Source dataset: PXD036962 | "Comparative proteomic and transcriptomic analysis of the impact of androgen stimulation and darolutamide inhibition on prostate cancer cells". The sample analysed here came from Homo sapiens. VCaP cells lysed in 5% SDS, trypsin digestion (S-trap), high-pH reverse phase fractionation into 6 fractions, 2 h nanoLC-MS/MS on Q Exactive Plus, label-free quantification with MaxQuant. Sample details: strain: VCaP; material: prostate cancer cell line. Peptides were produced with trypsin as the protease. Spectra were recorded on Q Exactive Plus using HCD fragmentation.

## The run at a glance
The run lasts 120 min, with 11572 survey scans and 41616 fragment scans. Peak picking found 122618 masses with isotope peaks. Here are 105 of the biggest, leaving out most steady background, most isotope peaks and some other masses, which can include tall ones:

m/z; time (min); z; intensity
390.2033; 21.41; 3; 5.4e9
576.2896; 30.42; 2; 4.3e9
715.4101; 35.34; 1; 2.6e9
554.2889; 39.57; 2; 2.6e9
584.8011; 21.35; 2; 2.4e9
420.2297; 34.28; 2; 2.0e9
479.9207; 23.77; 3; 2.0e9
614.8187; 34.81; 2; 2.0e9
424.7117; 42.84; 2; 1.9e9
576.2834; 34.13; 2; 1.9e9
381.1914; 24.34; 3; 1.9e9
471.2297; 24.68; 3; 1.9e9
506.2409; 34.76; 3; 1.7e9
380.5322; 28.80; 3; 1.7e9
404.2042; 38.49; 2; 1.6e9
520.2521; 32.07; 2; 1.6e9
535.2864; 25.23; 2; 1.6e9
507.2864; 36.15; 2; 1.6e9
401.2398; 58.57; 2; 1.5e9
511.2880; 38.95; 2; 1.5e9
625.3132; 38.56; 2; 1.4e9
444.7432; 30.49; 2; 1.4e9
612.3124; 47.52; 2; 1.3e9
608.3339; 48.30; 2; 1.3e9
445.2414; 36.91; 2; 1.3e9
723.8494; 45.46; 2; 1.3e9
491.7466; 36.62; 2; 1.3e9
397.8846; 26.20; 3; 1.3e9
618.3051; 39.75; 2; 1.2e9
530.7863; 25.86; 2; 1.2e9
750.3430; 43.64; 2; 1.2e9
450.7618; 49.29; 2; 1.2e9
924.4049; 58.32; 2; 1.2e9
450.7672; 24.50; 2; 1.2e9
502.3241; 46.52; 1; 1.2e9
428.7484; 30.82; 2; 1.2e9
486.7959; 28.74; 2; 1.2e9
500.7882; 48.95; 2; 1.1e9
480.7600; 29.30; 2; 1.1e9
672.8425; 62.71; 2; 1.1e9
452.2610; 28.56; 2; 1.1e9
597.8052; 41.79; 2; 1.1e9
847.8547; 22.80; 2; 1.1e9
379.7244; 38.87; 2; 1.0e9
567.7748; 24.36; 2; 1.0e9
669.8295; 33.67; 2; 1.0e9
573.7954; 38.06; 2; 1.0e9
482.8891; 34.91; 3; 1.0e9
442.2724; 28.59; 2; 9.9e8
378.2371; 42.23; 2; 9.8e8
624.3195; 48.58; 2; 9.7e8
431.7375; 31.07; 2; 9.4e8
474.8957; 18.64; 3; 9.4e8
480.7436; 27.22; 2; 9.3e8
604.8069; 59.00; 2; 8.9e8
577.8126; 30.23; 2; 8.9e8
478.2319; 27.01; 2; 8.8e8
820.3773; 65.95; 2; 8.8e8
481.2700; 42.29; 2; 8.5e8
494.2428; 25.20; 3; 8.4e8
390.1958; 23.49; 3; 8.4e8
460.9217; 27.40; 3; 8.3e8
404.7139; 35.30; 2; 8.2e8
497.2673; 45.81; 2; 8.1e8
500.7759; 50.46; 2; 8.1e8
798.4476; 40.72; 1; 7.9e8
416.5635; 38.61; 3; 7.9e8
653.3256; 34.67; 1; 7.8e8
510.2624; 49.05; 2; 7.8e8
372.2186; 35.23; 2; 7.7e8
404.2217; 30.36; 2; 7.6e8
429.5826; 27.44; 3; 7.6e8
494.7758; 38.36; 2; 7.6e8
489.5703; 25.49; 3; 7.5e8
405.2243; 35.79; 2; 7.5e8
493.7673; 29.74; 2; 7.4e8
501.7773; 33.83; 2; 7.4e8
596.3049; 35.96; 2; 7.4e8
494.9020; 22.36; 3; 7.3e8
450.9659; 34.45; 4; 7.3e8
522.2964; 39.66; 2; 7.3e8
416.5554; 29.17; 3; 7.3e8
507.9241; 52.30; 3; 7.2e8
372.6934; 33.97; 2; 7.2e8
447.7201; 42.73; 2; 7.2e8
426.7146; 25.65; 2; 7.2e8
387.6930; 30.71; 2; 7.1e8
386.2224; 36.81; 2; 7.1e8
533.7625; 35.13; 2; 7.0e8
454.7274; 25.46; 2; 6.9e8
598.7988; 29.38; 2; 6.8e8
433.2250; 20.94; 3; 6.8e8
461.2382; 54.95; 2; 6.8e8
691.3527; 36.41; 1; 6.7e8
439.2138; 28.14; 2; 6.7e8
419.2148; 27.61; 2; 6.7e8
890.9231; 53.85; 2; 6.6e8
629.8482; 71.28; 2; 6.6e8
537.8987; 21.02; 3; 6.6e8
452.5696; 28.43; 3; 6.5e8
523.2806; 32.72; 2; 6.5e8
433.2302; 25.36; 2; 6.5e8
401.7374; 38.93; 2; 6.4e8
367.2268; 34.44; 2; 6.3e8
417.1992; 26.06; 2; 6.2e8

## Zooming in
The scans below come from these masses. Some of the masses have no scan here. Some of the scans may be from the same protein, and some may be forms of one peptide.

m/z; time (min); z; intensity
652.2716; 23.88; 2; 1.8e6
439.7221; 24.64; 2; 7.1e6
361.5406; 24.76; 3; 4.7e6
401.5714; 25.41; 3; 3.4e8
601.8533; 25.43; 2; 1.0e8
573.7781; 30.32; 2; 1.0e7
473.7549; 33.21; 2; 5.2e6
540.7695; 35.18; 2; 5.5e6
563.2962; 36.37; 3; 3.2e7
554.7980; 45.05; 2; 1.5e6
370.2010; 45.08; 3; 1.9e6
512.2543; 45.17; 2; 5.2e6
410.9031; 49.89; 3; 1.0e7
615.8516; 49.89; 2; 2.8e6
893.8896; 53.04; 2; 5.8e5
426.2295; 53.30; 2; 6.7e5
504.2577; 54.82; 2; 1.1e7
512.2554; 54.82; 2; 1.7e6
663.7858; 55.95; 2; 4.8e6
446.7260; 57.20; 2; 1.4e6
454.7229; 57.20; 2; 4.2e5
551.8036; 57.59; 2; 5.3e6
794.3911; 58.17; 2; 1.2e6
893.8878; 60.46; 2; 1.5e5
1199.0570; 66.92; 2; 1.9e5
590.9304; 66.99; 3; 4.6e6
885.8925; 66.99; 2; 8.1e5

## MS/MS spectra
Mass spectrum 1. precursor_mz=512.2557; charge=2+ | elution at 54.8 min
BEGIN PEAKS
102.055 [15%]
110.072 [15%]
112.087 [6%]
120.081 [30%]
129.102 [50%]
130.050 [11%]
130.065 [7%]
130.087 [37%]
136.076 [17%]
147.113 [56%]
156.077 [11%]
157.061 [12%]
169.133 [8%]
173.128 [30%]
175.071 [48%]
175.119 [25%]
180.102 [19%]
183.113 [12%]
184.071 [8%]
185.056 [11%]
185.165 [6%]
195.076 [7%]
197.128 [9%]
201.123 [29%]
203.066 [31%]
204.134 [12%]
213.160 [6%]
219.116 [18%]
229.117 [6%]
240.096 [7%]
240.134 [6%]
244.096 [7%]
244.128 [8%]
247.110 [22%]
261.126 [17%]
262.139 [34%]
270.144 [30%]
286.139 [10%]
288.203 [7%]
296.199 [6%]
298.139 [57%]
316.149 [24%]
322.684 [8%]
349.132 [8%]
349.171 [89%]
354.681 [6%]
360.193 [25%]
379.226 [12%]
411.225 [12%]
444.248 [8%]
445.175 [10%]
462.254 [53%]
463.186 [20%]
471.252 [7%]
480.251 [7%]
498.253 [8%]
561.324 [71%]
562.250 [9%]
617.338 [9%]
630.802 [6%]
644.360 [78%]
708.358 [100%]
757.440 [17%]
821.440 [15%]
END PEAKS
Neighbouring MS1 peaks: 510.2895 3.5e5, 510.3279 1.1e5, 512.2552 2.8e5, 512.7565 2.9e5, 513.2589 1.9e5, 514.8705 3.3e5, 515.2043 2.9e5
Call: DSIM[Oxidation]VLSDK
Match confidence: 99%
Lower-ranked matches: n/a
Peak labels: [(708.358, "y6"), (349.171, "y3"), (644.360, "y6-CH4SO"), (561.324, "y5"), (298.139, "b3-H2O"), (147.113, "y1"), (462.254, "y4"), (129.102, "y1-H2O"), (175.071, "a2"), (130.087, "y1-NH3"), (262.139, "y2"), (203.066, "b2"), (173.128, "int SI-CO"), (201.123, "int SI"), (360.193, "int IM[Oxidation]V"), (316.149, "b3"), (247.110, "int M[Oxidation]V"), (463.186, "b4"), (219.116, "int M[Oxidation]V-CO"), (757.440, "y7-CH4SO"), (261.126, "int IM[Oxidation]"), (821.440, "y7"), (411.225, "y7²⁺"), (183.113, "int SI-H2O"), (379.226, "y7-CH4SO²⁺"), (185.056, "b2-H2O"), (445.175, "b4-H2O"), (562.250, "b5"), (322.684, "y6-CH4SO²⁺"), (244.128, "y2-H2O"), (444.248, "y4-H2O"), (498.253, "b5-CH4SO"), (480.251, "parent-CH4SO²⁺"), (185.165, "int VL-CO"), (213.160, "int VL"), (354.681, "y6²⁺")]

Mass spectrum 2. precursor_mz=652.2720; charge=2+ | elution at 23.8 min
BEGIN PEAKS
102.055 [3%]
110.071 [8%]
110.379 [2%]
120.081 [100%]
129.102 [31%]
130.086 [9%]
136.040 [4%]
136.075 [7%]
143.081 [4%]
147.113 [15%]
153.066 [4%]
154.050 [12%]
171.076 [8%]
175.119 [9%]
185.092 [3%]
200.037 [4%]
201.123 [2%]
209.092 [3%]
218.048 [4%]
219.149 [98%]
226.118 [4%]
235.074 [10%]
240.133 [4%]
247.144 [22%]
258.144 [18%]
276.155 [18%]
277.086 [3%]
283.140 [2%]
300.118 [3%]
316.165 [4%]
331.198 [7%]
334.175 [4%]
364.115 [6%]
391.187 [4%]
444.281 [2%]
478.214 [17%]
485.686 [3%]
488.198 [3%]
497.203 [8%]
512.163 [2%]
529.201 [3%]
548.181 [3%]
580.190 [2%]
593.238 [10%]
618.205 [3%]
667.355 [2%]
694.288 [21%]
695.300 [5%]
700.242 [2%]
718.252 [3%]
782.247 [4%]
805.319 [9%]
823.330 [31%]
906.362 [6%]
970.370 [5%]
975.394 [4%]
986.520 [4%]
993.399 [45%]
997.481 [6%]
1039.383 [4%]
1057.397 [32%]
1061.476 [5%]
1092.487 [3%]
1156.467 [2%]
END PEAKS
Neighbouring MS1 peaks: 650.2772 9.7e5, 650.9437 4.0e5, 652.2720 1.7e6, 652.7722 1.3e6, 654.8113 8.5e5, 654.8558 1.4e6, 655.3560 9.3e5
Call: FVSM[Oxidation]ETDSDEK
Match confidence: 99%
Lower-ranked matches: n/a
Peak labels: [(120.081, "Imm-F"), (219.149, "a2"), (993.399, "y9-CH4SO"), (1057.397, "y9"), (129.102, "y1-H2O"), (823.330, "y7"), (247.144, "b2"), (694.288, "y6"), (276.155, "y2"), (258.144, "y2-H2O"), (478.214, "y4"), (147.113, "y1"), (235.074, "int SM[Oxidation]"), (593.238, "y5"), (130.086, "y1-NH3"), (805.319, "y7-H2O"), (497.203, "y9-CH4SO²⁺"), (364.115, "int SM[Oxidation]E"), (906.362, "y8-CH4SO"), (970.370, "y8"), (1039.383, "y9-H2O"), (334.175, "b3"), (316.165, "b3-H2O"), (529.201, "y9²⁺"), (277.086, "int M[Oxidation]E"), (102.055, "Imm-E"), (485.686, "y8²⁺"), (1156.467, "y10")]

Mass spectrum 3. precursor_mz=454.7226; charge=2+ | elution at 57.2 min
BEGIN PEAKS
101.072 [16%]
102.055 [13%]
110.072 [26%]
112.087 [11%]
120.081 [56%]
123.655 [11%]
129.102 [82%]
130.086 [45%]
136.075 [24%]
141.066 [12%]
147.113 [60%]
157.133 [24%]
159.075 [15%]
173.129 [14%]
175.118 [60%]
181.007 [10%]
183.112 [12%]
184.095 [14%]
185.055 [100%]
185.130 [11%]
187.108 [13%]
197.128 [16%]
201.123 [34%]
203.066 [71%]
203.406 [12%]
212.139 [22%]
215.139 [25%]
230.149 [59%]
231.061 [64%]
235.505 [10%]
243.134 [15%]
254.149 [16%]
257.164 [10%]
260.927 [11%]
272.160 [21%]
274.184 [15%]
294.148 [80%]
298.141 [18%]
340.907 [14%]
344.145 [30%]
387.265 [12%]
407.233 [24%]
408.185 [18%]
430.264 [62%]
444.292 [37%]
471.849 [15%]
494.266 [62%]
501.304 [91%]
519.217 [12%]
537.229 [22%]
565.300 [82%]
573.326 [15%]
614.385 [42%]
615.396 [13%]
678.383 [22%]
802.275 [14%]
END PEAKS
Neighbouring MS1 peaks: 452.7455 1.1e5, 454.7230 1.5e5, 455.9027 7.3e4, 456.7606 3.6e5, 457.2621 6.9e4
Call: DDLASIM[Oxidation]K
Match confidence: 99%
Lower-ranked matches: n/a
Peak labels: [(501.304, "y5-CH4SO"), (129.102, "y1-H2O"), (565.300, "y5"), (294.148, "y2"), (203.066, "a2"), (231.061, "b2"), (494.266, "y4"), (430.264, "y4-CH4SO"), (147.113, "y1"), (230.149, "y2-CH4SO"), (130.086, "y1-NH3"), (614.385, "y6-CH4SO"), (344.145, "b3"), (407.233, "y3"), (678.383, "y6"), (272.160, "int LAS"), (254.149, "int LAS-H2O")]

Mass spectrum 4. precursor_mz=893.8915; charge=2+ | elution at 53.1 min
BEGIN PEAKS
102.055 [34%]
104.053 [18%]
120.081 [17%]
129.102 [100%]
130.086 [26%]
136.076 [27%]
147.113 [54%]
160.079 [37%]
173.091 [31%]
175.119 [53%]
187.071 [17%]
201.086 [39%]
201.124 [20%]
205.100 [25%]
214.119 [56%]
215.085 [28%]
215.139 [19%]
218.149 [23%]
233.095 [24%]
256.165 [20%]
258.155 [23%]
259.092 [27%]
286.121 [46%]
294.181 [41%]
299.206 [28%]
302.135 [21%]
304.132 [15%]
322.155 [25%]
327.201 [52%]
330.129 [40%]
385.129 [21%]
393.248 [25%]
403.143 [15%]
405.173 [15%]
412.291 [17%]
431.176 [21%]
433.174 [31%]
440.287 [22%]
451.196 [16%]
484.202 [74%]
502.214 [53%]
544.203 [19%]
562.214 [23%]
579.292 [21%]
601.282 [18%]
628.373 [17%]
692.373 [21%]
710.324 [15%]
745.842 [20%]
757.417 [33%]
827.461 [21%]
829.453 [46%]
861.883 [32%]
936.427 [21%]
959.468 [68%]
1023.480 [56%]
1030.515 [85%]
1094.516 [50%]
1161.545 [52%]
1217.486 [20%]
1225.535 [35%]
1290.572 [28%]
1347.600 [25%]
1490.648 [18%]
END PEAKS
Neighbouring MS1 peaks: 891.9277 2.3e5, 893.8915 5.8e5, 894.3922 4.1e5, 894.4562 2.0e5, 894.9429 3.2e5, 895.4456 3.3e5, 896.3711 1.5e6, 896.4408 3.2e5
Call: MTAEEMASDELKEM[Oxidation]R
Match confidence: 99%
Lower-ranked matches: n/a
Peak labels: [(1030.515, "y9-CH4SO"), (1023.480, "y8"), (175.119, "y1"), (1094.516, "y9"), (286.121, "b3-H2O"), (330.129, "int AEE"), (102.055, "Imm-E"), (757.417, "y6-CH4SO"), (861.883, "parent-CH4SO²⁺"), (433.174, "b4"), (215.085, "b2-H2O"), (322.155, "y2"), (205.100, "a2"), (233.095, "b2"), (258.155, "y2-CH4SO"), (562.214, "b5"), (431.176, "int TAEE"), (579.292, "y4"), (302.135, "int TAE"), (692.373, "y5"), (544.203, "b5-H2O"), (104.053, "Imm-M"), (628.373, "y5-CH4SO"), (451.196, "y3"), (304.132, "b3"), (403.143, "int ASDE")]

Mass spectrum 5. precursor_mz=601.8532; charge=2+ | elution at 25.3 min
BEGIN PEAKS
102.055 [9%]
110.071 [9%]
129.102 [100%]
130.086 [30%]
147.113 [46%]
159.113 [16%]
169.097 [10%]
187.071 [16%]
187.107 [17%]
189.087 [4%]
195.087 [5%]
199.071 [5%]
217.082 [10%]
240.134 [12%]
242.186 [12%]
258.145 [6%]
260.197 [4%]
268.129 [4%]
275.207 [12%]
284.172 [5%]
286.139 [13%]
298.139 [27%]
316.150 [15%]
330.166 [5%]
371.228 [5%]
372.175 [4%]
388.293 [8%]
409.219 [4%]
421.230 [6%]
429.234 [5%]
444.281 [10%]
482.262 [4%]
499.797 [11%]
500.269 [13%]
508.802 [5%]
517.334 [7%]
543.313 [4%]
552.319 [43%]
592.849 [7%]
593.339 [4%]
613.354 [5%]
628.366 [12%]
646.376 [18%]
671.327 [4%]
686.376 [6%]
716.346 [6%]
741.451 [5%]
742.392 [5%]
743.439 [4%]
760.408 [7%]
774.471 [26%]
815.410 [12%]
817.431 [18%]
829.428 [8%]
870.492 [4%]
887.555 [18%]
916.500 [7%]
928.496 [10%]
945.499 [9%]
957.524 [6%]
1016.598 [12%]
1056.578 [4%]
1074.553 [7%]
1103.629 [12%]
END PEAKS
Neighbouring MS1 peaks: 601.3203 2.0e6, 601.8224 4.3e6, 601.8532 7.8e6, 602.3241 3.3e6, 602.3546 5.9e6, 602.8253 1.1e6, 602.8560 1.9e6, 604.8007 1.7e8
Call: VSELKEELKK
Match confidence: 99%
Lower-ranked matches: n/a
Peak labels: [(129.102, "y1-H2O"), (147.113, "y1"), (552.319, "y9²⁺"), (130.086, "y1-NH3"), (298.139, "b3-H2O"), (774.471, "y6"), (887.555, "y7"), (646.376, "y5"), (187.107, "b2"), (159.113, "a2"), (316.150, "b3"), (500.269, "int ELKE"), (1016.598, "y8"), (1103.629, "y9"), (275.207, "y2"), (240.134, "int KE-H2O"), (242.186, "int LK"), (815.410, "b7"), (628.366, "y5-H2O"), (499.797, "y8-H2O²⁺"), (217.082, "int SE"), (169.097, "b2-H2O"), (444.281, "y7²⁺"), (928.496, "b8"), (102.055, "Imm-E"), (388.293, "y3"), (517.334, "y4"), (592.849, "parent-H2O²⁺"), (258.145, "int KE"), (686.376, "b6"), (508.802, "y8²⁺"), (371.228, "int ELK"), (429.234, "b4"), (330.166, "int SEL"), (199.071, "int SE-H2O"), (543.313, "y9-H2O²⁺"), (189.087, "int SE-CO"), (372.175, "int EEL"), (593.339, "parent-NH3²⁺")]

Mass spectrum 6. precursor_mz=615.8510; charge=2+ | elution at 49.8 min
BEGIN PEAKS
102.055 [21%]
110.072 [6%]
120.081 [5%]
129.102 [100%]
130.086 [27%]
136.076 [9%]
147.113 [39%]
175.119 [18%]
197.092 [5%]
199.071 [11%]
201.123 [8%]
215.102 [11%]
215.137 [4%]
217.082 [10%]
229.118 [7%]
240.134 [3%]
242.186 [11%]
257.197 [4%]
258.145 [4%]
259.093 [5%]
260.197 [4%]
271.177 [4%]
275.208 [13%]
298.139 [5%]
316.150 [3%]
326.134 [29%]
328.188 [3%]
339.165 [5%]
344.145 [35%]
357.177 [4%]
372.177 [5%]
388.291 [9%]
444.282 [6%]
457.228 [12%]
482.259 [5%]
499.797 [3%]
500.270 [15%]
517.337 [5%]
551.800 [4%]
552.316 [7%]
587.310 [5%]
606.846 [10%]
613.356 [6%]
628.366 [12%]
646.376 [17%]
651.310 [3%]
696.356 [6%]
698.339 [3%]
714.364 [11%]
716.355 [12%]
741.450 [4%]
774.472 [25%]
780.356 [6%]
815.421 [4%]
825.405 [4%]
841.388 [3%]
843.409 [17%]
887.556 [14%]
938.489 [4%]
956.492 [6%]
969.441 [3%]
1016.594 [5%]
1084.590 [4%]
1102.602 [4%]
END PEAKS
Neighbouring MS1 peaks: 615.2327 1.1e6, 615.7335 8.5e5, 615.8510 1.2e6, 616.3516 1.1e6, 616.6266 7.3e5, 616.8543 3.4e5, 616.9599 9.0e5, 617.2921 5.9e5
Against scan 5, the neutral mass is about 28.00 Da heavier. Recurring here: that scan's y3, y4, y5, y6, y7, y7²⁺, y8 and y9²⁺. Moved by the same mass: that scan's b2 to 215.102, b3 to 344.145, b4 to 457.228, b6 to 714.364, b7 to 843.409.
Call: [Formyl]-VSELKEELKK
Match confidence: 90%
Lower-ranked matches: n/a
Peak labels: [(129.102, "y1-H2O"), (147.113, "y1"), (344.145, "b3"), (326.134, "b3-H2O"), (130.086, "y1-NH3"), (774.472, "y6"), (102.055, "Imm-E"), (843.409, "b7"), (646.376, "y5"), (500.270, "int ELKE"), (887.556, "y7"), (275.208, "y2"), (628.366, "y5-H2O"), (457.228, "b4"), (199.071, "int SE-H2O"), (242.186, "int LK"), (215.102, "b2"), (714.364, "b6"), (217.082, "int SE"), (606.846, "parent-H2O²⁺"), (388.291, "y3"), (552.316, "y9²⁺"), (444.282, "y7²⁺"), (956.492, "b8"), (696.356, "b6-H2O"), (197.092, "b2-H2O"), (372.177, "int EEL"), (1016.594, "y8"), (259.093, "int EE"), (517.337, "y4"), (1084.590, "b9"), (257.197, "y2-H2O"), (258.145, "int KE"), (825.405, "b7-H2O"), (938.489, "b8-H2O"), (499.797, "y8-H2O²⁺"), (240.134, "int KE-H2O"), (316.150, "a3")]

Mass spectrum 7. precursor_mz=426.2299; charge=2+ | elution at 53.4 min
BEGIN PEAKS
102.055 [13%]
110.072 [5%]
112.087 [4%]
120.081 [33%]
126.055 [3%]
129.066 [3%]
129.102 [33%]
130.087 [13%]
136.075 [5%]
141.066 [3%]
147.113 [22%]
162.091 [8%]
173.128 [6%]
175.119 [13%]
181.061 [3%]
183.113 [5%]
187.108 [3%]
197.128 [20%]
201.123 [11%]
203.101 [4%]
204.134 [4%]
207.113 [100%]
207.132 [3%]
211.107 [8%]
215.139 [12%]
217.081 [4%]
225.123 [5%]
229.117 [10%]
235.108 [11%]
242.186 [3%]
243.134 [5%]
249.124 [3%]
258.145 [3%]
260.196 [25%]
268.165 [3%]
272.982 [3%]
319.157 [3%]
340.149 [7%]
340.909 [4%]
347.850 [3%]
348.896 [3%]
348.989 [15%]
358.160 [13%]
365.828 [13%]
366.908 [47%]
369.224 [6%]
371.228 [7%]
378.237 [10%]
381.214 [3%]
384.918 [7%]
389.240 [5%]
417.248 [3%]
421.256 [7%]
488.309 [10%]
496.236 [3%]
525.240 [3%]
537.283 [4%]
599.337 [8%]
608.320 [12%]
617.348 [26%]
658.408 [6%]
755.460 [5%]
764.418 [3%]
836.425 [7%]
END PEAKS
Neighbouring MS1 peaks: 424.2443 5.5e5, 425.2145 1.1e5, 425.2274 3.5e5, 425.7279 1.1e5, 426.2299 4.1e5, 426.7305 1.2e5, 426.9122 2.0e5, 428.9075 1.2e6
Call: SFEVELK
Match confidence: 98%
Lower-ranked matches: n/a
Peak labels: [(207.113, "a2"), (120.081, "Imm-F"), (129.102, "y1-H2O"), (617.348, "y5"), (260.196, "y2"), (147.113, "y1"), (102.055, "Imm-E"), (130.087, "y1-NH3"), (358.160, "int EVE"), (215.139, "int EL-CO"), (235.108, "b2"), (201.123, "int EV-CO"), (229.117, "int EV"), (488.309, "y4"), (599.337, "y5-H2O"), (211.107, "int EV-H2O"), (340.149, "int EVE-H2O"), (371.228, "y3-H2O"), (389.240, "y3"), (243.134, "int EL"), (225.123, "int EL-H2O"), (764.418, "y6"), (242.186, "y2-H2O")]

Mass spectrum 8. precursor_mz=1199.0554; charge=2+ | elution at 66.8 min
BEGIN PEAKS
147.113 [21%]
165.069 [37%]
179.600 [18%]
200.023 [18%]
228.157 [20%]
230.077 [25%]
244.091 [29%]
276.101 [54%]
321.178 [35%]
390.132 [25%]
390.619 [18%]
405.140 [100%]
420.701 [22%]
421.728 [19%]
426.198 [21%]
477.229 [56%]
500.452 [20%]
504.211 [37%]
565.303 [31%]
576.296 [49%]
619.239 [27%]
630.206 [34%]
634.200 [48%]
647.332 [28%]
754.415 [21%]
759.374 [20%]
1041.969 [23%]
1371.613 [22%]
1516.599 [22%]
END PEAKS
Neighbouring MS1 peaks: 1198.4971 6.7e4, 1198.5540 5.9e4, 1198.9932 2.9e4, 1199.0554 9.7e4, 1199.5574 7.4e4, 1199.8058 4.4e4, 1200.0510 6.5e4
Call: M[Oxidation]QEVDFLEQNEELQAVDSQK selected as M+1
Match confidence: 90%
Lower-ranked matches: n/a
Peak labels: [(405.140, "b3"), (477.229, "y4"), (276.101, "b2"), (576.296, "y5"), (504.211, "b4"), (244.091, "int NE"), (647.332, "y6"), (619.239, "b5"), (147.113, "y1")]

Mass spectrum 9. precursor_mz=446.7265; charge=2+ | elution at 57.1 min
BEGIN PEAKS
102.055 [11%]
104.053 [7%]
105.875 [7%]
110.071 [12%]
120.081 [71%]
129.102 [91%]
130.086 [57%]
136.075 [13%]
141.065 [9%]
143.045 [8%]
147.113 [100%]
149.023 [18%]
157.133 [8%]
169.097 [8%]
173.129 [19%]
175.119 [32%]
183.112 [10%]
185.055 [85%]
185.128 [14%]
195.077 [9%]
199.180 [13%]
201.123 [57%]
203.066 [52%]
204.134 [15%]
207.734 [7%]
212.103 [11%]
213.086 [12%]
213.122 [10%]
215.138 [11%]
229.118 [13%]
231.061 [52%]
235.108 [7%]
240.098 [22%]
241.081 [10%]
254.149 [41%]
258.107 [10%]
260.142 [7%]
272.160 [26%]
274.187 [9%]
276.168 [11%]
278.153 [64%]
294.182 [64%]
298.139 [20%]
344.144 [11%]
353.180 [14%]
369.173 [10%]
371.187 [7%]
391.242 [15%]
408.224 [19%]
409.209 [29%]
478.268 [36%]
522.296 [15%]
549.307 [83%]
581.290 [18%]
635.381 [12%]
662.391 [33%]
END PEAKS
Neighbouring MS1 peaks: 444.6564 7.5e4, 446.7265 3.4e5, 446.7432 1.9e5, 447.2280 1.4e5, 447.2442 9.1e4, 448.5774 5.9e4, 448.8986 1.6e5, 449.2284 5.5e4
Relative to scan 3, this peptide measures about 15.99 Da lighter. Recurring here: that scan's b2, b3 and y1. Shifted by that mass: that scan's y2 to 278.153, y3 to 391.242, y4 to 478.268, y5 to 549.307, y6 to 662.391.
Call: DDLASIMK
Match confidence: 99%
Lower-ranked matches: n/a
Peak labels: [(147.113, "y1"), (129.102, "y1-H2O"), (549.307, "y5"), (278.153, "y2"), (130.086, "y1-NH3"), (231.061, "b2"), (203.066, "a2"), (254.149, "int LAS-H2O"), (478.268, "y4"), (662.391, "y6"), (272.160, "int LAS"), (391.242, "y3"), (344.144, "b3"), (260.142, "y2-H2O"), (104.053, "Imm-M")]

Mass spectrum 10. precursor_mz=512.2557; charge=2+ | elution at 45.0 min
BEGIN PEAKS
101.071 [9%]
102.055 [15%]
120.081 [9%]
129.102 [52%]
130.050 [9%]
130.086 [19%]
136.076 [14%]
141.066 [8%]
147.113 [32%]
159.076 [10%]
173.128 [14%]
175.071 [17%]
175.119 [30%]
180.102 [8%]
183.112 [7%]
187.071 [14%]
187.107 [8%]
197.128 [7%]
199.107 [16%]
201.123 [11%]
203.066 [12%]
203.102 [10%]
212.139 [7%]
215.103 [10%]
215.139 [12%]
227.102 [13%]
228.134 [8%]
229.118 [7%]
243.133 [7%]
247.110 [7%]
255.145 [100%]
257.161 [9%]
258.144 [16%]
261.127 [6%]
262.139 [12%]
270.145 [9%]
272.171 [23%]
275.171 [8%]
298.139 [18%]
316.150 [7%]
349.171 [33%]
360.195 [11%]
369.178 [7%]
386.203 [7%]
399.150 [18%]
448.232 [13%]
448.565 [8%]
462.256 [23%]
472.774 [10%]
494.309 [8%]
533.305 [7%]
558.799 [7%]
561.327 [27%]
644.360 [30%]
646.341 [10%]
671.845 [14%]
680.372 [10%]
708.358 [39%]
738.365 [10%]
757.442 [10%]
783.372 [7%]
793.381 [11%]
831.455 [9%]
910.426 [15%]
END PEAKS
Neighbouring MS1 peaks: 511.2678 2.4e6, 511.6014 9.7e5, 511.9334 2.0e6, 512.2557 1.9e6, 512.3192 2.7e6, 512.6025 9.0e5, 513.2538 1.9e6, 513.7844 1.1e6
Same precursor as scan 1, but 10 min earlier. Shared peaks include that scan's b2, b3, y1, y2, y3, y4, y5 and y6.
Call: DSIM[Oxidation]VLSDK
Match confidence: 99%
Lower-ranked matches: n/a
Peak labels: [(129.102, "y1-H2O"), (708.358, "y6"), (349.171, "y3"), (147.113, "y1"), (644.360, "y6-CH4SO"), (561.327, "y5"), (462.256, "y4"), (130.086, "y1-NH3"), (298.139, "b3-H2O"), (175.071, "a2"), (262.139, "y2"), (203.066, "b2"), (360.195, "int IM[Oxidation]V"), (757.442, "y7-CH4SO"), (316.150, "b3")]

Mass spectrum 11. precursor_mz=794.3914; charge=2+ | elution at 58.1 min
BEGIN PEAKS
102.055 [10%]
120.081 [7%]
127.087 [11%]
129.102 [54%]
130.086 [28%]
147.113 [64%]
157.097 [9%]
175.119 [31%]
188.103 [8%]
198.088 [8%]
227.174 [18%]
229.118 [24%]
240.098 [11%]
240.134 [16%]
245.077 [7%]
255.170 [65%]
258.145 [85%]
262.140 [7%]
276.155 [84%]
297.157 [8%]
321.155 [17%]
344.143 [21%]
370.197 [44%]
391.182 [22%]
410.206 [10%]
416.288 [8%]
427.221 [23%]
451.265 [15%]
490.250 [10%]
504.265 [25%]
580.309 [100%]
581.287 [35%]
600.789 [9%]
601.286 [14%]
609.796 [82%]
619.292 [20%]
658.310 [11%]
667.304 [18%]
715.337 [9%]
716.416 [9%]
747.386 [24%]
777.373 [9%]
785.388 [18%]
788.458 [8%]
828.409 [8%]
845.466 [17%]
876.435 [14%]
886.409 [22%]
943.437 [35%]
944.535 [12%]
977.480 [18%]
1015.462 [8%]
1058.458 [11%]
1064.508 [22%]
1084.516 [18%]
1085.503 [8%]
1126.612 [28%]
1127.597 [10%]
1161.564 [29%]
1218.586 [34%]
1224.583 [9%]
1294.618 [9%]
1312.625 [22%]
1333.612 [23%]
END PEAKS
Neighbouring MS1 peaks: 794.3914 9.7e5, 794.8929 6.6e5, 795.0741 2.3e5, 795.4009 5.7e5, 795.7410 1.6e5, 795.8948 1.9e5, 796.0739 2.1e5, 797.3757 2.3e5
Call: [Formyl]-LLDGPSTEKDLDEK
Match confidence: 90%
Lower-ranked matches: n/a
Peak labels: [(258.145, "y2-H2O"), (276.155, "y2"), (609.796, "y11²⁺"), (255.170, "b2"), (147.113, "y1"), (129.102, "y1-H2O"), (370.197, "b3"), (581.287, "y10²⁺"), (1218.586, "y11"), (1161.564, "y10"), (130.086, "y1-NH3"), (504.265, "y4"), (747.386, "y6"), (229.118, "int LD"), (427.221, "b4"), (1333.612, "y12"), (1312.625, "b12"), (391.182, "y3"), (1064.508, "y9"), (344.143, "int DLD"), (619.292, "y5"), (227.174, "a2"), (785.388, "parent-H2O²⁺"), (1084.516, "b10"), (977.480, "y8"), (667.304, "y12²⁺"), (601.286, "y5-H2O"), (876.435, "y7"), (658.310, "y12-H2O²⁺"), (102.055, "Imm-E"), (600.789, "y11-H2O²⁺"), (715.337, "y13-NH3²⁺"), (1294.618, "b12-H2O"), (245.077, "int DE")]

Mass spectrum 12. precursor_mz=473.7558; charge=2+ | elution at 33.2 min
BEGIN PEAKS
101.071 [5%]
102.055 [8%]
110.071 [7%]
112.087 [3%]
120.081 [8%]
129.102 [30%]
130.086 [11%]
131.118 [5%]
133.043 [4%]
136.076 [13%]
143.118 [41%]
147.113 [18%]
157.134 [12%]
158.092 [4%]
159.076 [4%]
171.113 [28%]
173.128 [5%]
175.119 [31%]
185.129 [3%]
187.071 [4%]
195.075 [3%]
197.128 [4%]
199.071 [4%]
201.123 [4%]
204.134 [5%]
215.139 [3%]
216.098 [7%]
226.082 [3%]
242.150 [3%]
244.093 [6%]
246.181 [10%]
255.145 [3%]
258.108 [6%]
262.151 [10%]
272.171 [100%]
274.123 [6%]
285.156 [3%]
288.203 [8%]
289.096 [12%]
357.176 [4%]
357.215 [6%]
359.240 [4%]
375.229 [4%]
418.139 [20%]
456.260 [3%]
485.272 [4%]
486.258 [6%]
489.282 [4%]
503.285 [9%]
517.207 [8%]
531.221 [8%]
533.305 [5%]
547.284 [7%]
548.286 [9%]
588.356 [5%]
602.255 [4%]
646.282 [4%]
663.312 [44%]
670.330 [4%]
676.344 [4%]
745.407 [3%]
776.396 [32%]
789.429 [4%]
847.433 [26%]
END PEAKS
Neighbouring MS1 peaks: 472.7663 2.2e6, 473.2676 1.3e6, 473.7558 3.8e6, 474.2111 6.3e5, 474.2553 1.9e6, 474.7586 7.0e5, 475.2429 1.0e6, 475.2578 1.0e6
Call: VAIC[Carbamidomethyl]QEVK
Match confidence: 99%
Lower-ranked matches: n/a
Peak labels: [(663.312, "y5"), (143.118, "a2"), (776.396, "y6"), (129.102, "y1-H2O"), (171.113, "b2"), (847.433, "y7"), (418.139, "int C[Carbamidomethyl]QE"), (147.113, "y1"), (130.086, "y1-NH3"), (246.181, "y2"), (503.285, "y4"), (517.207, "int C[Carbamidomethyl]QEV"), (531.221, "int IC[Carbamidomethyl]QE"), (102.055, "Imm-E"), (486.258, "y4-NH3"), (357.215, "y3-H2O"), (101.071, "Imm-Q"), (646.282, "y5-NH3"), (133.043, "Imm-C(cam)"), (357.176, "int QEV"), (485.272, "y4-H2O")]

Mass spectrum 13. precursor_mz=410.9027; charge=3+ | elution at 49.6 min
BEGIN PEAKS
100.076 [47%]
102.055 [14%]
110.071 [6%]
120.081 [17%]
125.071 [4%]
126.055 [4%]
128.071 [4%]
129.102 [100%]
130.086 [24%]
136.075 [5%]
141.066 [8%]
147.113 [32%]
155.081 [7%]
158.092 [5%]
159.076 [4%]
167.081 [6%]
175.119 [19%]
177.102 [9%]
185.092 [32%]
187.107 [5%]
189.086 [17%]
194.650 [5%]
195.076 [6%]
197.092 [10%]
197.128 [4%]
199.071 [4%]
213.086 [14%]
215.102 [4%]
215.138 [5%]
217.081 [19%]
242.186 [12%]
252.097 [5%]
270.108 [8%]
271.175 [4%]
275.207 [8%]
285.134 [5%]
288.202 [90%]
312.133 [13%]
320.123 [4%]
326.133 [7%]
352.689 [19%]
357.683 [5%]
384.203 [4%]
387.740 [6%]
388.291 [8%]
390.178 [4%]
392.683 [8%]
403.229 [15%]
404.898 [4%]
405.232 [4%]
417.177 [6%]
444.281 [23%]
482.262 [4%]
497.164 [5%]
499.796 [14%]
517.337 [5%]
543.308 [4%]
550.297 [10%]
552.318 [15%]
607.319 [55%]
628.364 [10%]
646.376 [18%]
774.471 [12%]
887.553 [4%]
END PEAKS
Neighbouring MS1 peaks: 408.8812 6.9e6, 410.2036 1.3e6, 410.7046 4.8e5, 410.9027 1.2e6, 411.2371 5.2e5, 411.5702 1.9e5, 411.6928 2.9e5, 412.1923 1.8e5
Same neutral mass as scan 6, in a different charge state and at about the same time. The peaks in common include that scan's y2, y3, y4, y5, y6, y7, y7²⁺ and y9²⁺.
Call: [Formyl]-VSELKEELKK
Match confidence: 85%
Lower-ranked matches: n/a
Peak labels: [(129.102, "y1-H2O"), (100.076, "a1"), (147.113, "y1"), (130.086, "y1-NH3"), (444.281, "y7²⁺"), (646.376, "y5"), (552.318, "y9²⁺"), (499.796, "y8-H2O²⁺"), (102.055, "Imm-E"), (774.471, "y6"), (628.364, "y5-H2O"), (197.092, "b2-H2O"), (275.207, "y2"), (388.291, "y3"), (326.133, "b3-H2O"), (387.740, "y6²⁺"), (357.683, "b6²⁺"), (517.337, "y4"), (194.650, "y3²⁺"), (187.107, "a2"), (215.102, "b2"), (405.232, "parent-H2O³⁺ isotope"), (404.898, "parent-H2O³⁺"), (128.071, "b1"), (543.308, "y9-H2O²⁺"), (887.553, "y7")]

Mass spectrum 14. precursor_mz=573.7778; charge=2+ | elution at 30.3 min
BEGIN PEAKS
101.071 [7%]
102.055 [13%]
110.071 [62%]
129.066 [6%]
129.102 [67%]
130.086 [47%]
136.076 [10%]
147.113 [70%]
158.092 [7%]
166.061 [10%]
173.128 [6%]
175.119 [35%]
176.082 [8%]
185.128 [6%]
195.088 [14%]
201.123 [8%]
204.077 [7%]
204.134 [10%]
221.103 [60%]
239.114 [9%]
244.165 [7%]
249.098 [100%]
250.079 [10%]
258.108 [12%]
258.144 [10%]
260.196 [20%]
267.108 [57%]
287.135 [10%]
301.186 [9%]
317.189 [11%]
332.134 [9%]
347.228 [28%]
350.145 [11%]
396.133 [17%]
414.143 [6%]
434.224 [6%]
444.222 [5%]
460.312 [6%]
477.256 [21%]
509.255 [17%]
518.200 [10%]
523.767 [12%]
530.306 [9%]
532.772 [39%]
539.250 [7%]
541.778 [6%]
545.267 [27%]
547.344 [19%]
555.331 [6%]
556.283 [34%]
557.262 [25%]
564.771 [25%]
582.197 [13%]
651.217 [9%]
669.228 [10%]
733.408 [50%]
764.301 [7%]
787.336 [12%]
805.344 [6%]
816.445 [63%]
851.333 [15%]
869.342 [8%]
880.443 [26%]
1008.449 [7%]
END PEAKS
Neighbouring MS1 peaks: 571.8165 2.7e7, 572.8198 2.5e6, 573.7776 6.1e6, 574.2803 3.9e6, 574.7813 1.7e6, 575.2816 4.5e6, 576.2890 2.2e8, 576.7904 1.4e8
Call: EHM[Oxidation]GESLSLK
Match confidence: 99%
Lower-ranked matches: n/a
Peak labels: [(249.098, "b2-H2O"), (147.113, "y1"), (129.102, "y1-H2O"), (816.445, "y8-CH4SO"), (110.071, "Imm-H"), (267.108, "b2"), (733.408, "y7"), (130.086, "y1-NH3"), (347.228, "y3"), (880.443, "y8"), (564.771, "parent-H2O²⁺"), (477.256, "y9-CH4SO²⁺"), (260.196, "y2"), (547.344, "y5"), (509.255, "y9²⁺"), (396.133, "b3-H2O"), (102.055, "a1"), (582.197, "b5-H2O"), (350.145, "b3-CH4SO"), (669.228, "b6-H2O"), (239.114, "a2"), (869.342, "b8-H2O"), (201.123, "int SL"), (414.143, "b3"), (541.778, "parent-CH4SO²⁺"), (460.312, "y4"), (173.128, "int SL-CO")]

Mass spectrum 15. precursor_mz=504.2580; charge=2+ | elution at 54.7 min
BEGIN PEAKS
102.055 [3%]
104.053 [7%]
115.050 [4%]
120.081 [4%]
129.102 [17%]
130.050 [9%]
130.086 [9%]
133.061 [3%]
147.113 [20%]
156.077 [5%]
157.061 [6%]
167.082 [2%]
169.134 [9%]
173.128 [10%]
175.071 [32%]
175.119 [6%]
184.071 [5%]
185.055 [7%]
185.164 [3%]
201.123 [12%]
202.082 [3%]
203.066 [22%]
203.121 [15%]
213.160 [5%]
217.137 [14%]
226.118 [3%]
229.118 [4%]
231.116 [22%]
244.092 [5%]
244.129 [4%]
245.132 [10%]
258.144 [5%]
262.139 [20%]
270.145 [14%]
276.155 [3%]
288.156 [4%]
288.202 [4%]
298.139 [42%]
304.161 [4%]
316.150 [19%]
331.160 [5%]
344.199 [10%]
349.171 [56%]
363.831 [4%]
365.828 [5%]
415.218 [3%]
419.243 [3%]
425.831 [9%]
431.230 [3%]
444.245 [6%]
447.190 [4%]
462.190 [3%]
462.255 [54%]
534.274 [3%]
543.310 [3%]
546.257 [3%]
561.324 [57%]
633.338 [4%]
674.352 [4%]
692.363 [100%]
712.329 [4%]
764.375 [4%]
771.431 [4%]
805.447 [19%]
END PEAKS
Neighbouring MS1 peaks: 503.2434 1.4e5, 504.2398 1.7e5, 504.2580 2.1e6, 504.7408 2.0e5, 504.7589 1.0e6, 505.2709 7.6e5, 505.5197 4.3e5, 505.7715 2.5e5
Against scan 1, the neutral mass is about 16.00 Da lighter. Recurring here: that scan's b2, b3, y1, y2, y3, y4 and y5. Shifted by that mass: scan 1's b4 to 447.190, b5 to 546.257, y6 to 692.363, y7 to 805.447.
Call: DSIMVLSDK
Match confidence: 99%
Lower-ranked matches: n/a
Peak labels: [(692.363, "y6"), (561.324, "y5"), (349.171, "y3"), (462.255, "y4"), (298.139, "b3-H2O"), (175.071, "a2"), (203.066, "b2"), (231.116, "int MV"), (147.113, "y1"), (262.139, "y2"), (805.447, "y7"), (316.150, "b3"), (129.102, "y1-H2O"), (203.121, "int MV-CO"), (217.137, "int IM-CO"), (201.123, "int SI"), (344.199, "int IMV"), (173.128, "int SI-CO"), (245.132, "int IM"), (130.086, "y1-NH3"), (185.055, "b2-H2O"), (104.053, "Imm-M"), (444.245, "y4-H2O"), (213.160, "int VL"), (331.160, "y3-H2O"), (288.156, "a3"), (447.190, "b4"), (674.352, "y6-H2O"), (244.129, "y2-H2O"), (543.310, "y5-H2O"), (185.164, "int VL-CO"), (431.230, "int SIMV"), (546.257, "b5"), (415.218, "int VLSD")]

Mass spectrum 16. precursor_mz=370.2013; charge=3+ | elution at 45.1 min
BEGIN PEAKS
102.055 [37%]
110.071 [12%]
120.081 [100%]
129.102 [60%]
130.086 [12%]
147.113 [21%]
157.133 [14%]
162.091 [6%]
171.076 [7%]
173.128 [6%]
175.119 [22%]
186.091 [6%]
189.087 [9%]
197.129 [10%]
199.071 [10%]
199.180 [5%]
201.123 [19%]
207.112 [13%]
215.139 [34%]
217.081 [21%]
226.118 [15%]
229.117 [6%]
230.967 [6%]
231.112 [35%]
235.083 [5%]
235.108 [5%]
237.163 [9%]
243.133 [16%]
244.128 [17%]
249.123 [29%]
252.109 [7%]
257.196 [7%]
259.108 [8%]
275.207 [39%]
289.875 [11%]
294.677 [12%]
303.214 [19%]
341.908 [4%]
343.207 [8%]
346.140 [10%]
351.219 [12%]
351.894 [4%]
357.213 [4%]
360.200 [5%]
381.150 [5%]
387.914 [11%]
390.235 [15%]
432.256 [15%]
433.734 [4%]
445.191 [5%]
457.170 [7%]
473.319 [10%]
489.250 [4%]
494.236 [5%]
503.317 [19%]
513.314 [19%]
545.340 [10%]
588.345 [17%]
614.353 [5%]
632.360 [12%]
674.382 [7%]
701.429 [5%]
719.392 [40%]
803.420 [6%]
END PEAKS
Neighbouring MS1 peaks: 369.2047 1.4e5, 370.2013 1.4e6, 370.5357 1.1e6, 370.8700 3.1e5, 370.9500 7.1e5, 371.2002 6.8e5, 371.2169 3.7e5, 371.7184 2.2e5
Call: IEFSELDKK
Match confidence: 99%
Lower-ranked matches: n/a
Peak labels: [(120.081, "Imm-F"), (129.102, "y1-H2O"), (719.392, "y6"), (275.207, "y2"), (102.055, "Imm-E"), (215.139, "a2"), (147.113, "y1"), (503.317, "y4"), (243.133, "b2"), (390.235, "y3"), (632.360, "y5"), (130.086, "y1-NH3"), (257.196, "y2-H2O"), (360.200, "y6²⁺"), (445.191, "int SELD"), (614.353, "y5-H2O"), (357.213, "int LDK"), (489.250, "y8-H2O²⁺"), (433.734, "y7²⁺")]
Likely co-fragmented peptide: ALNHEIEELEKR, charge 4, m/z 370.95; its peaks: y1 175.119, y2 303.214, y3 432.256, y4 545.340, y5 674.382, y6 803.420

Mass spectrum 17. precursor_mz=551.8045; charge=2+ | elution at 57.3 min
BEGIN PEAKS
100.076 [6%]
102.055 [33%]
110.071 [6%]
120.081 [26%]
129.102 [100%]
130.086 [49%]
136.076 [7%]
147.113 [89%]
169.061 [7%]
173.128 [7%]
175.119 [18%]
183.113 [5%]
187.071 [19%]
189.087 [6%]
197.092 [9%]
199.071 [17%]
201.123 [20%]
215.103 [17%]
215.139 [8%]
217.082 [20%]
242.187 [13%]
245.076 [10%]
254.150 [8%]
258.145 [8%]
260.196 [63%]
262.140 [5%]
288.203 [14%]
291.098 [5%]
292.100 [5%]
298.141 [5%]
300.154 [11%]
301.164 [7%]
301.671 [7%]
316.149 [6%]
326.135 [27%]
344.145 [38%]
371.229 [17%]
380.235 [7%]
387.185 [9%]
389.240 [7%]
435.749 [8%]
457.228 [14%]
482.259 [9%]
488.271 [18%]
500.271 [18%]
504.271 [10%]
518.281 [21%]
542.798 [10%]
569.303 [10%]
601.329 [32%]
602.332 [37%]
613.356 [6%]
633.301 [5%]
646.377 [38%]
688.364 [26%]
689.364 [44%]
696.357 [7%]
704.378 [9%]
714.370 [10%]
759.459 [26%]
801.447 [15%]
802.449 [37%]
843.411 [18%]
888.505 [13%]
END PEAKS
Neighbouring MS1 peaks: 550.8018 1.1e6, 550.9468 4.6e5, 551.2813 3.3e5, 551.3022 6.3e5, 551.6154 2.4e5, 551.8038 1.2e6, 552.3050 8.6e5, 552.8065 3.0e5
Compared with scan 13, this peptide measures about 128.09 Da lighter. Shared peaks include that scan's b2 and y1. Shifted by that mass: that scan's y3 to 260.196 (y2 here), y4 to 389.240 (y3 here), y5 to 518.281 (y4 here), y6 to 646.377 (y5 here), y7 to 759.459 (y6 here).
Call: [Formyl]-VSELKEELK
Match confidence: 90%
Lower-ranked matches: n/a
Peak labels: [(129.102, "y1-H2O"), (147.113, "y1"), (260.196, "y2"), (130.086, "y1-NH3"), (344.145, "b3"), (646.377, "y5"), (102.055, "Imm-E"), (326.135, "b3-H2O"), (759.459, "y6"), (518.281, "y4"), (217.082, "int SE"), (500.271, "y4-H2O"), (843.411, "b7"), (488.271, "y8²⁺"), (199.071, "int SE-H2O"), (371.229, "y3-H2O"), (215.103, "b2"), (457.228, "b4"), (242.187, "y2-H2O"), (888.505, "y7"), (714.370, "b6"), (542.798, "parent-H2O²⁺"), (197.092, "b2-H2O"), (387.185, "int KEE"), (435.749, "y7-H2O²⁺"), (258.145, "int KE"), (696.357, "b6-H2O"), (380.235, "y6²⁺"), (389.240, "y3"), (189.087, "int SE-CO"), (316.149, "a3"), (100.076, "a1")]

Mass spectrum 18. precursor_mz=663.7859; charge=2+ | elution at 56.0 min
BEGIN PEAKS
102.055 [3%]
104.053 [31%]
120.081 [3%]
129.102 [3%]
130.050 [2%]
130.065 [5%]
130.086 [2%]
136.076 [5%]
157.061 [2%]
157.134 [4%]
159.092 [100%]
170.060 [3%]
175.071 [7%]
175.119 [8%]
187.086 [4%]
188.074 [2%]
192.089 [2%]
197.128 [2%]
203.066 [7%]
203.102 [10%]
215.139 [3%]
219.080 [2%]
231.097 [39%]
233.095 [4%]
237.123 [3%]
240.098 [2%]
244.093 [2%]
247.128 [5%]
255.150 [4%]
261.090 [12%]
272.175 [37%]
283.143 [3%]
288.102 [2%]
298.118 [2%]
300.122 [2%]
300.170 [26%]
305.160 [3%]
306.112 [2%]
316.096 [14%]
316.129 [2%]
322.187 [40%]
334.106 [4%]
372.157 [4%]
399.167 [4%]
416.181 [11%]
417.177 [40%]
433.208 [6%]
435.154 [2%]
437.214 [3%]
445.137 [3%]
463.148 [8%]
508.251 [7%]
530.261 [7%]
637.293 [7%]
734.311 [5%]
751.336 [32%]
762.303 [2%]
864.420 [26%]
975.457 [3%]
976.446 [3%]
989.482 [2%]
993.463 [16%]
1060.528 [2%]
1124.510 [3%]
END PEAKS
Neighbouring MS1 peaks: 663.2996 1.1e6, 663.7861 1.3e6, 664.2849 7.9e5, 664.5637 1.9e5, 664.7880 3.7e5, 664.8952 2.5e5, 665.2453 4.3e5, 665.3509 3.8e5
Call: DSMEINEADFR
Match confidence: 99%
Lower-ranked matches: n/a
Peak labels: [(322.187, "y2"), (751.336, "y6"), (104.053, "Imm-M"), (864.420, "y7"), (993.463, "y8"), (316.096, "b3-H2O"), (175.119, "y1"), (463.148, "b4"), (508.251, "y4"), (203.066, "b2"), (637.293, "y5"), (175.071, "a2"), (734.311, "y6-NH3"), (334.106, "b3"), (437.214, "y3"), (120.081, "Imm-F"), (975.457, "y8-H2O"), (1124.510, "y9"), (445.137, "b4-H2O"), (102.055, "Imm-E"), (305.160, "y2-NH3"), (435.154, "a4"), (306.112, "a3")]

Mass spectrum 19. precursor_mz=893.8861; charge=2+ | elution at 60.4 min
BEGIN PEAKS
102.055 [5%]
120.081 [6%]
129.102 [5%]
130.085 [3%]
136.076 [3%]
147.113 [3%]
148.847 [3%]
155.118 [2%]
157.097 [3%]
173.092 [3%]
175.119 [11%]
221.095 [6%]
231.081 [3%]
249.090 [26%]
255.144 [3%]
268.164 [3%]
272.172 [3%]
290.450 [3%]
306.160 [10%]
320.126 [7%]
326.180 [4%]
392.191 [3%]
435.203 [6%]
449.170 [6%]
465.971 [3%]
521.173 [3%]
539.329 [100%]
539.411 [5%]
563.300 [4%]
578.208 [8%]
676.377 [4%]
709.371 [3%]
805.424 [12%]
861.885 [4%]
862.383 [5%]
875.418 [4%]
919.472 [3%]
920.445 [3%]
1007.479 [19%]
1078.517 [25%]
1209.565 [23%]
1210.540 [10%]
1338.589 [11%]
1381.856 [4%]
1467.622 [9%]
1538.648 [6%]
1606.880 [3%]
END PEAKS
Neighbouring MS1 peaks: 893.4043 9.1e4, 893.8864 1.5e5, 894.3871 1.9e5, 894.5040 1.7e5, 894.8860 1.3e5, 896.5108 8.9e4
Call: M[Oxidation]TAEEMASDELKEMR
Match confidence: 99%
Lower-ranked matches: n/a
Peak labels: [(249.090, "b2"), (1078.517, "y9"), (1209.565, "y10"), (1007.479, "y8"), (805.424, "y6"), (1338.589, "y11"), (175.119, "y1"), (306.160, "y2"), (1467.622, "y12"), (578.208, "b5"), (320.126, "b3"), (221.095, "a2"), (449.170, "b4"), (435.203, "y3"), (862.383, "parent-CH4SO²⁺ isotope"), (102.055, "Imm-E"), (676.377, "y5"), (861.885, "parent-CH4SO²⁺"), (563.300, "y4"), (920.445, "y7"), (231.081, "b2-H2O"), (173.092, "int TA")]

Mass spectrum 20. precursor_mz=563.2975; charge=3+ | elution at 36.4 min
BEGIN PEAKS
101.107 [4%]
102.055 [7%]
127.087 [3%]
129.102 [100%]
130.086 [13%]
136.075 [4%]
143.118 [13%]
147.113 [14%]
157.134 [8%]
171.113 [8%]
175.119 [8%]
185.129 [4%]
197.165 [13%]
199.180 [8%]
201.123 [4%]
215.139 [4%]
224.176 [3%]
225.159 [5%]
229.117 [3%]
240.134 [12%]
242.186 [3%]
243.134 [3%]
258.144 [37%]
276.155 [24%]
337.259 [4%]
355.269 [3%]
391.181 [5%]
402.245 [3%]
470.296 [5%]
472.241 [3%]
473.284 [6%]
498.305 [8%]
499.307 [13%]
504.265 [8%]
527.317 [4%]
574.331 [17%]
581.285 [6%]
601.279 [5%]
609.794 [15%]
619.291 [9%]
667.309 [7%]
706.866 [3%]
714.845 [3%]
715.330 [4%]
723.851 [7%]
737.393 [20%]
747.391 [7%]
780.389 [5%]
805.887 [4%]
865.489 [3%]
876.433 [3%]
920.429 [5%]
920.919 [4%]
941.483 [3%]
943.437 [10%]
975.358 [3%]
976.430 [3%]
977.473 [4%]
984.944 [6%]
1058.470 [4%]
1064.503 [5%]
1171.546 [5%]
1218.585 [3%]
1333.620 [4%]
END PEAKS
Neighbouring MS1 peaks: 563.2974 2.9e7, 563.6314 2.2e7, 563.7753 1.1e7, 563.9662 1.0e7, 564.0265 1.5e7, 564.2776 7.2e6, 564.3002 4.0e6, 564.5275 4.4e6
Relative to scan 11, this peptide measures about 100.10 Da heavier. Recurring here: that scan's y7, y8, y9, y10²⁺, y11, y11²⁺, y12 and y12²⁺. Moved by the same mass: scan 11's b2 to 355.269 (b3 here), b3 to 470.296 (b4 here), b4 to 527.317 (b5 here).
Call: KLLDGPSTEKDLDEK
Match confidence: 99%
Lower-ranked matches: n/a
Peak labels: [(129.102, "y1-H2O"), (258.144, "y2-H2O"), (276.155, "y2"), (609.794, "y11²⁺"), (147.113, "y1"), (130.086, "y1-NH3"), (619.291, "y5"), (504.265, "y4"), (723.851, "y13²⁺"), (102.055, "Imm-E"), (747.391, "y6"), (667.309, "y12²⁺"), (581.285, "y10²⁺"), (1064.503, "y9"), (470.296, "b4"), (780.389, "y14²⁺"), (391.181, "y3"), (601.279, "y5-H2O"), (225.159, "b2-NH3"), (101.107, "a1"), (977.473, "y8"), (527.317, "b5"), (201.123, "int LD-CO"), (1333.620, "y12"), (715.330, "y13-NH3²⁺"), (337.259, "b3-H2O"), (876.433, "y7"), (355.269, "b3"), (1218.585, "y11"), (229.117, "int LD"), (224.176, "b2-H2O"), (706.866, "b13²⁺"), (472.241, "int KDLD"), (714.845, "y13-H2O²⁺"), (941.483, "b9"), (242.186, "b2")]
Likely co-fragmented peptide: VALENDDRSEEEKYTAVQR, charge 4, m/z 563.78; its peaks: b2 171.113, y1 175.119, y3 402.245, y4 473.284, y5 574.331, y6 737.393, y7 865.489

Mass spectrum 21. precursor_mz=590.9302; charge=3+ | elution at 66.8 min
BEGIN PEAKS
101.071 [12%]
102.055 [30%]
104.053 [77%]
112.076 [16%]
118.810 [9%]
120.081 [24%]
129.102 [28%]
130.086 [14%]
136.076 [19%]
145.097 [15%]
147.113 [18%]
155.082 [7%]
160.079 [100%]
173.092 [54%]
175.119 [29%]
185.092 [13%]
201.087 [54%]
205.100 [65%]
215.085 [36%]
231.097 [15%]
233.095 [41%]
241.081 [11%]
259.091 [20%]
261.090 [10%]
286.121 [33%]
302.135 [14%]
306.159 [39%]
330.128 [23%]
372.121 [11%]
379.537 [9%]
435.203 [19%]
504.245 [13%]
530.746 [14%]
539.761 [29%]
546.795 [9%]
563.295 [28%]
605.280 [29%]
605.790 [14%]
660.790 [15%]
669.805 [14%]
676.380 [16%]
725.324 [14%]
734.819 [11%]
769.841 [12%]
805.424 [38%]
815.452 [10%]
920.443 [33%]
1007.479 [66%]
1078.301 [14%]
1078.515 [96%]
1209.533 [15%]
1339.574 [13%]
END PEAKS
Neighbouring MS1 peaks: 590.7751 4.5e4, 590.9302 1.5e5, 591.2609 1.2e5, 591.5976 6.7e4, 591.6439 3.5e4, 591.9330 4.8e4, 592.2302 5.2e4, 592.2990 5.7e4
Against scan 19, this peptide measures about 15.99 Da lighter. Recurring here: scan 19's y2, y3, y4, y5, y6, y7, y8 and y9. Shifted by that mass: scan 19's b2 to 233.095.
Call: MTAEEMASDELKEMR
Match confidence: 99%
Lower-ranked matches: n/a
Peak labels: [(1078.515, "y9"), (104.053, "Imm-M"), (1007.479, "y8"), (205.100, "a2"), (173.092, "int TA"), (201.087, "int AE"), (233.095, "b2"), (306.159, "y2"), (805.424, "y6"), (215.085, "b2-H2O"), (920.443, "y7"), (286.121, "b3-H2O"), (102.055, "Imm-E"), (539.761, "y9²⁺"), (605.280, "y10²⁺"), (175.119, "y1"), (563.295, "y4"), (330.128, "int AEE"), (259.091, "int EE"), (435.203, "y3"), (676.380, "y5"), (145.097, "int TA-CO"), (660.790, "y11-H2O²⁺"), (231.097, "int EE-CO"), (302.135, "int TAE"), (725.324, "y12-H2O²⁺"), (669.805, "y11²⁺"), (504.245, "y8²⁺"), (769.841, "y13²⁺"), (241.081, "int EE-H2O"), (261.090, "int EM"), (155.082, "int TA-H2O")]

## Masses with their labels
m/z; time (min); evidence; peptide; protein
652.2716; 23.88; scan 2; FVSM[Oxidation]ETDSDEK; ARFGEF3
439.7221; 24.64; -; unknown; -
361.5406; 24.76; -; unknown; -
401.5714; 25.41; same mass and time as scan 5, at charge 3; VSELKEELKK; HNRNPU
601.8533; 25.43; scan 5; VSELKEELKK; HNRNPU
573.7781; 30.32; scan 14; EHM[Oxidation]GESLSLK; ARFGEF3
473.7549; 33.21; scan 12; VAIC[Carbamidomethyl]QEVK; ZNF217
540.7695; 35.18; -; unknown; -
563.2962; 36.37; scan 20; KLLDGPSTEKDLDEK; TCEA1
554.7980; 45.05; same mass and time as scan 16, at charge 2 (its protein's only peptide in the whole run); IEFSELDKK; PMM1 (rests on one peptide)
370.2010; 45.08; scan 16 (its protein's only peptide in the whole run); IEFSELDKK; PMM1 (rests on one peptide)
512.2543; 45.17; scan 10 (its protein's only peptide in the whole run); DSIM[Oxidation]VLSDK; SMPDL3A (rests on one peptide)
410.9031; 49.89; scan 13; [Formyl]-VSELKEELKK; HNRNPU
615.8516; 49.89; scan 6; [Formyl]-VSELKEELKK; HNRNPU
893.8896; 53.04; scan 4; MTAEEMASDELKEM[Oxidation]R; TCEA1
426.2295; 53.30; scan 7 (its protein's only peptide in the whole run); SFEVELK; KLHL7 (rests on one peptide)
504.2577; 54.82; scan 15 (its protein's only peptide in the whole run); DSIMVLSDK; SMPDL3A (rests on one peptide)
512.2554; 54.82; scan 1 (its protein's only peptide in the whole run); DSIM[Oxidation]VLSDK; SMPDL3A (rests on one peptide)
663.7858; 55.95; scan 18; DSMEINEADFR; ARFGEF3
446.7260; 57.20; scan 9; DDLASIMK; GALT
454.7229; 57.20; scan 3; DDLASIM[Oxidation]K; GALT
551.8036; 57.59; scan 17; [Formyl]-VSELKEELK; HNRNPU
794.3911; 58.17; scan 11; [Formyl]-LLDGPSTEKDLDEK; TCEA1
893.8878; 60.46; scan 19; M[Oxidation]TAEEMASDELKEMR; TCEA1
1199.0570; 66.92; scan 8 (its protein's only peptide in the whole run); M[Oxidation]QEVDFLEQNEELQAVDSQK selected as M+1; ZNF644 (rests on one peptide)
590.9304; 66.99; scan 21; MTAEEMASDELKEMR; TCEA1
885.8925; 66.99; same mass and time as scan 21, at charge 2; MTAEEMASDELKEMR; TCEA1

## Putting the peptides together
- Scans 2, 14 and 18: 3 peptides of Brefeldin A-inhibited guanine nucleotide-exchange protein 3 (ARFGEF3, Q5TH69). These scans cover residues 81-91, 470-480 and 1971-1980 of its 2177 residues.
- Scans 4, 11, 19, 20 and 21: 3 peptides of Transcription elongation factor A protein 1 (TCEA1, P23193). These scans cover residues 75-89 and 223-237 of its 301 residues.
- Scans 5, 6, 13 and 17: 2 peptides of Heterogeneous nuclear ribonucleoprotein U (HNRNPU, Q00839). These scans cover residues 13-22 of its 825 residues.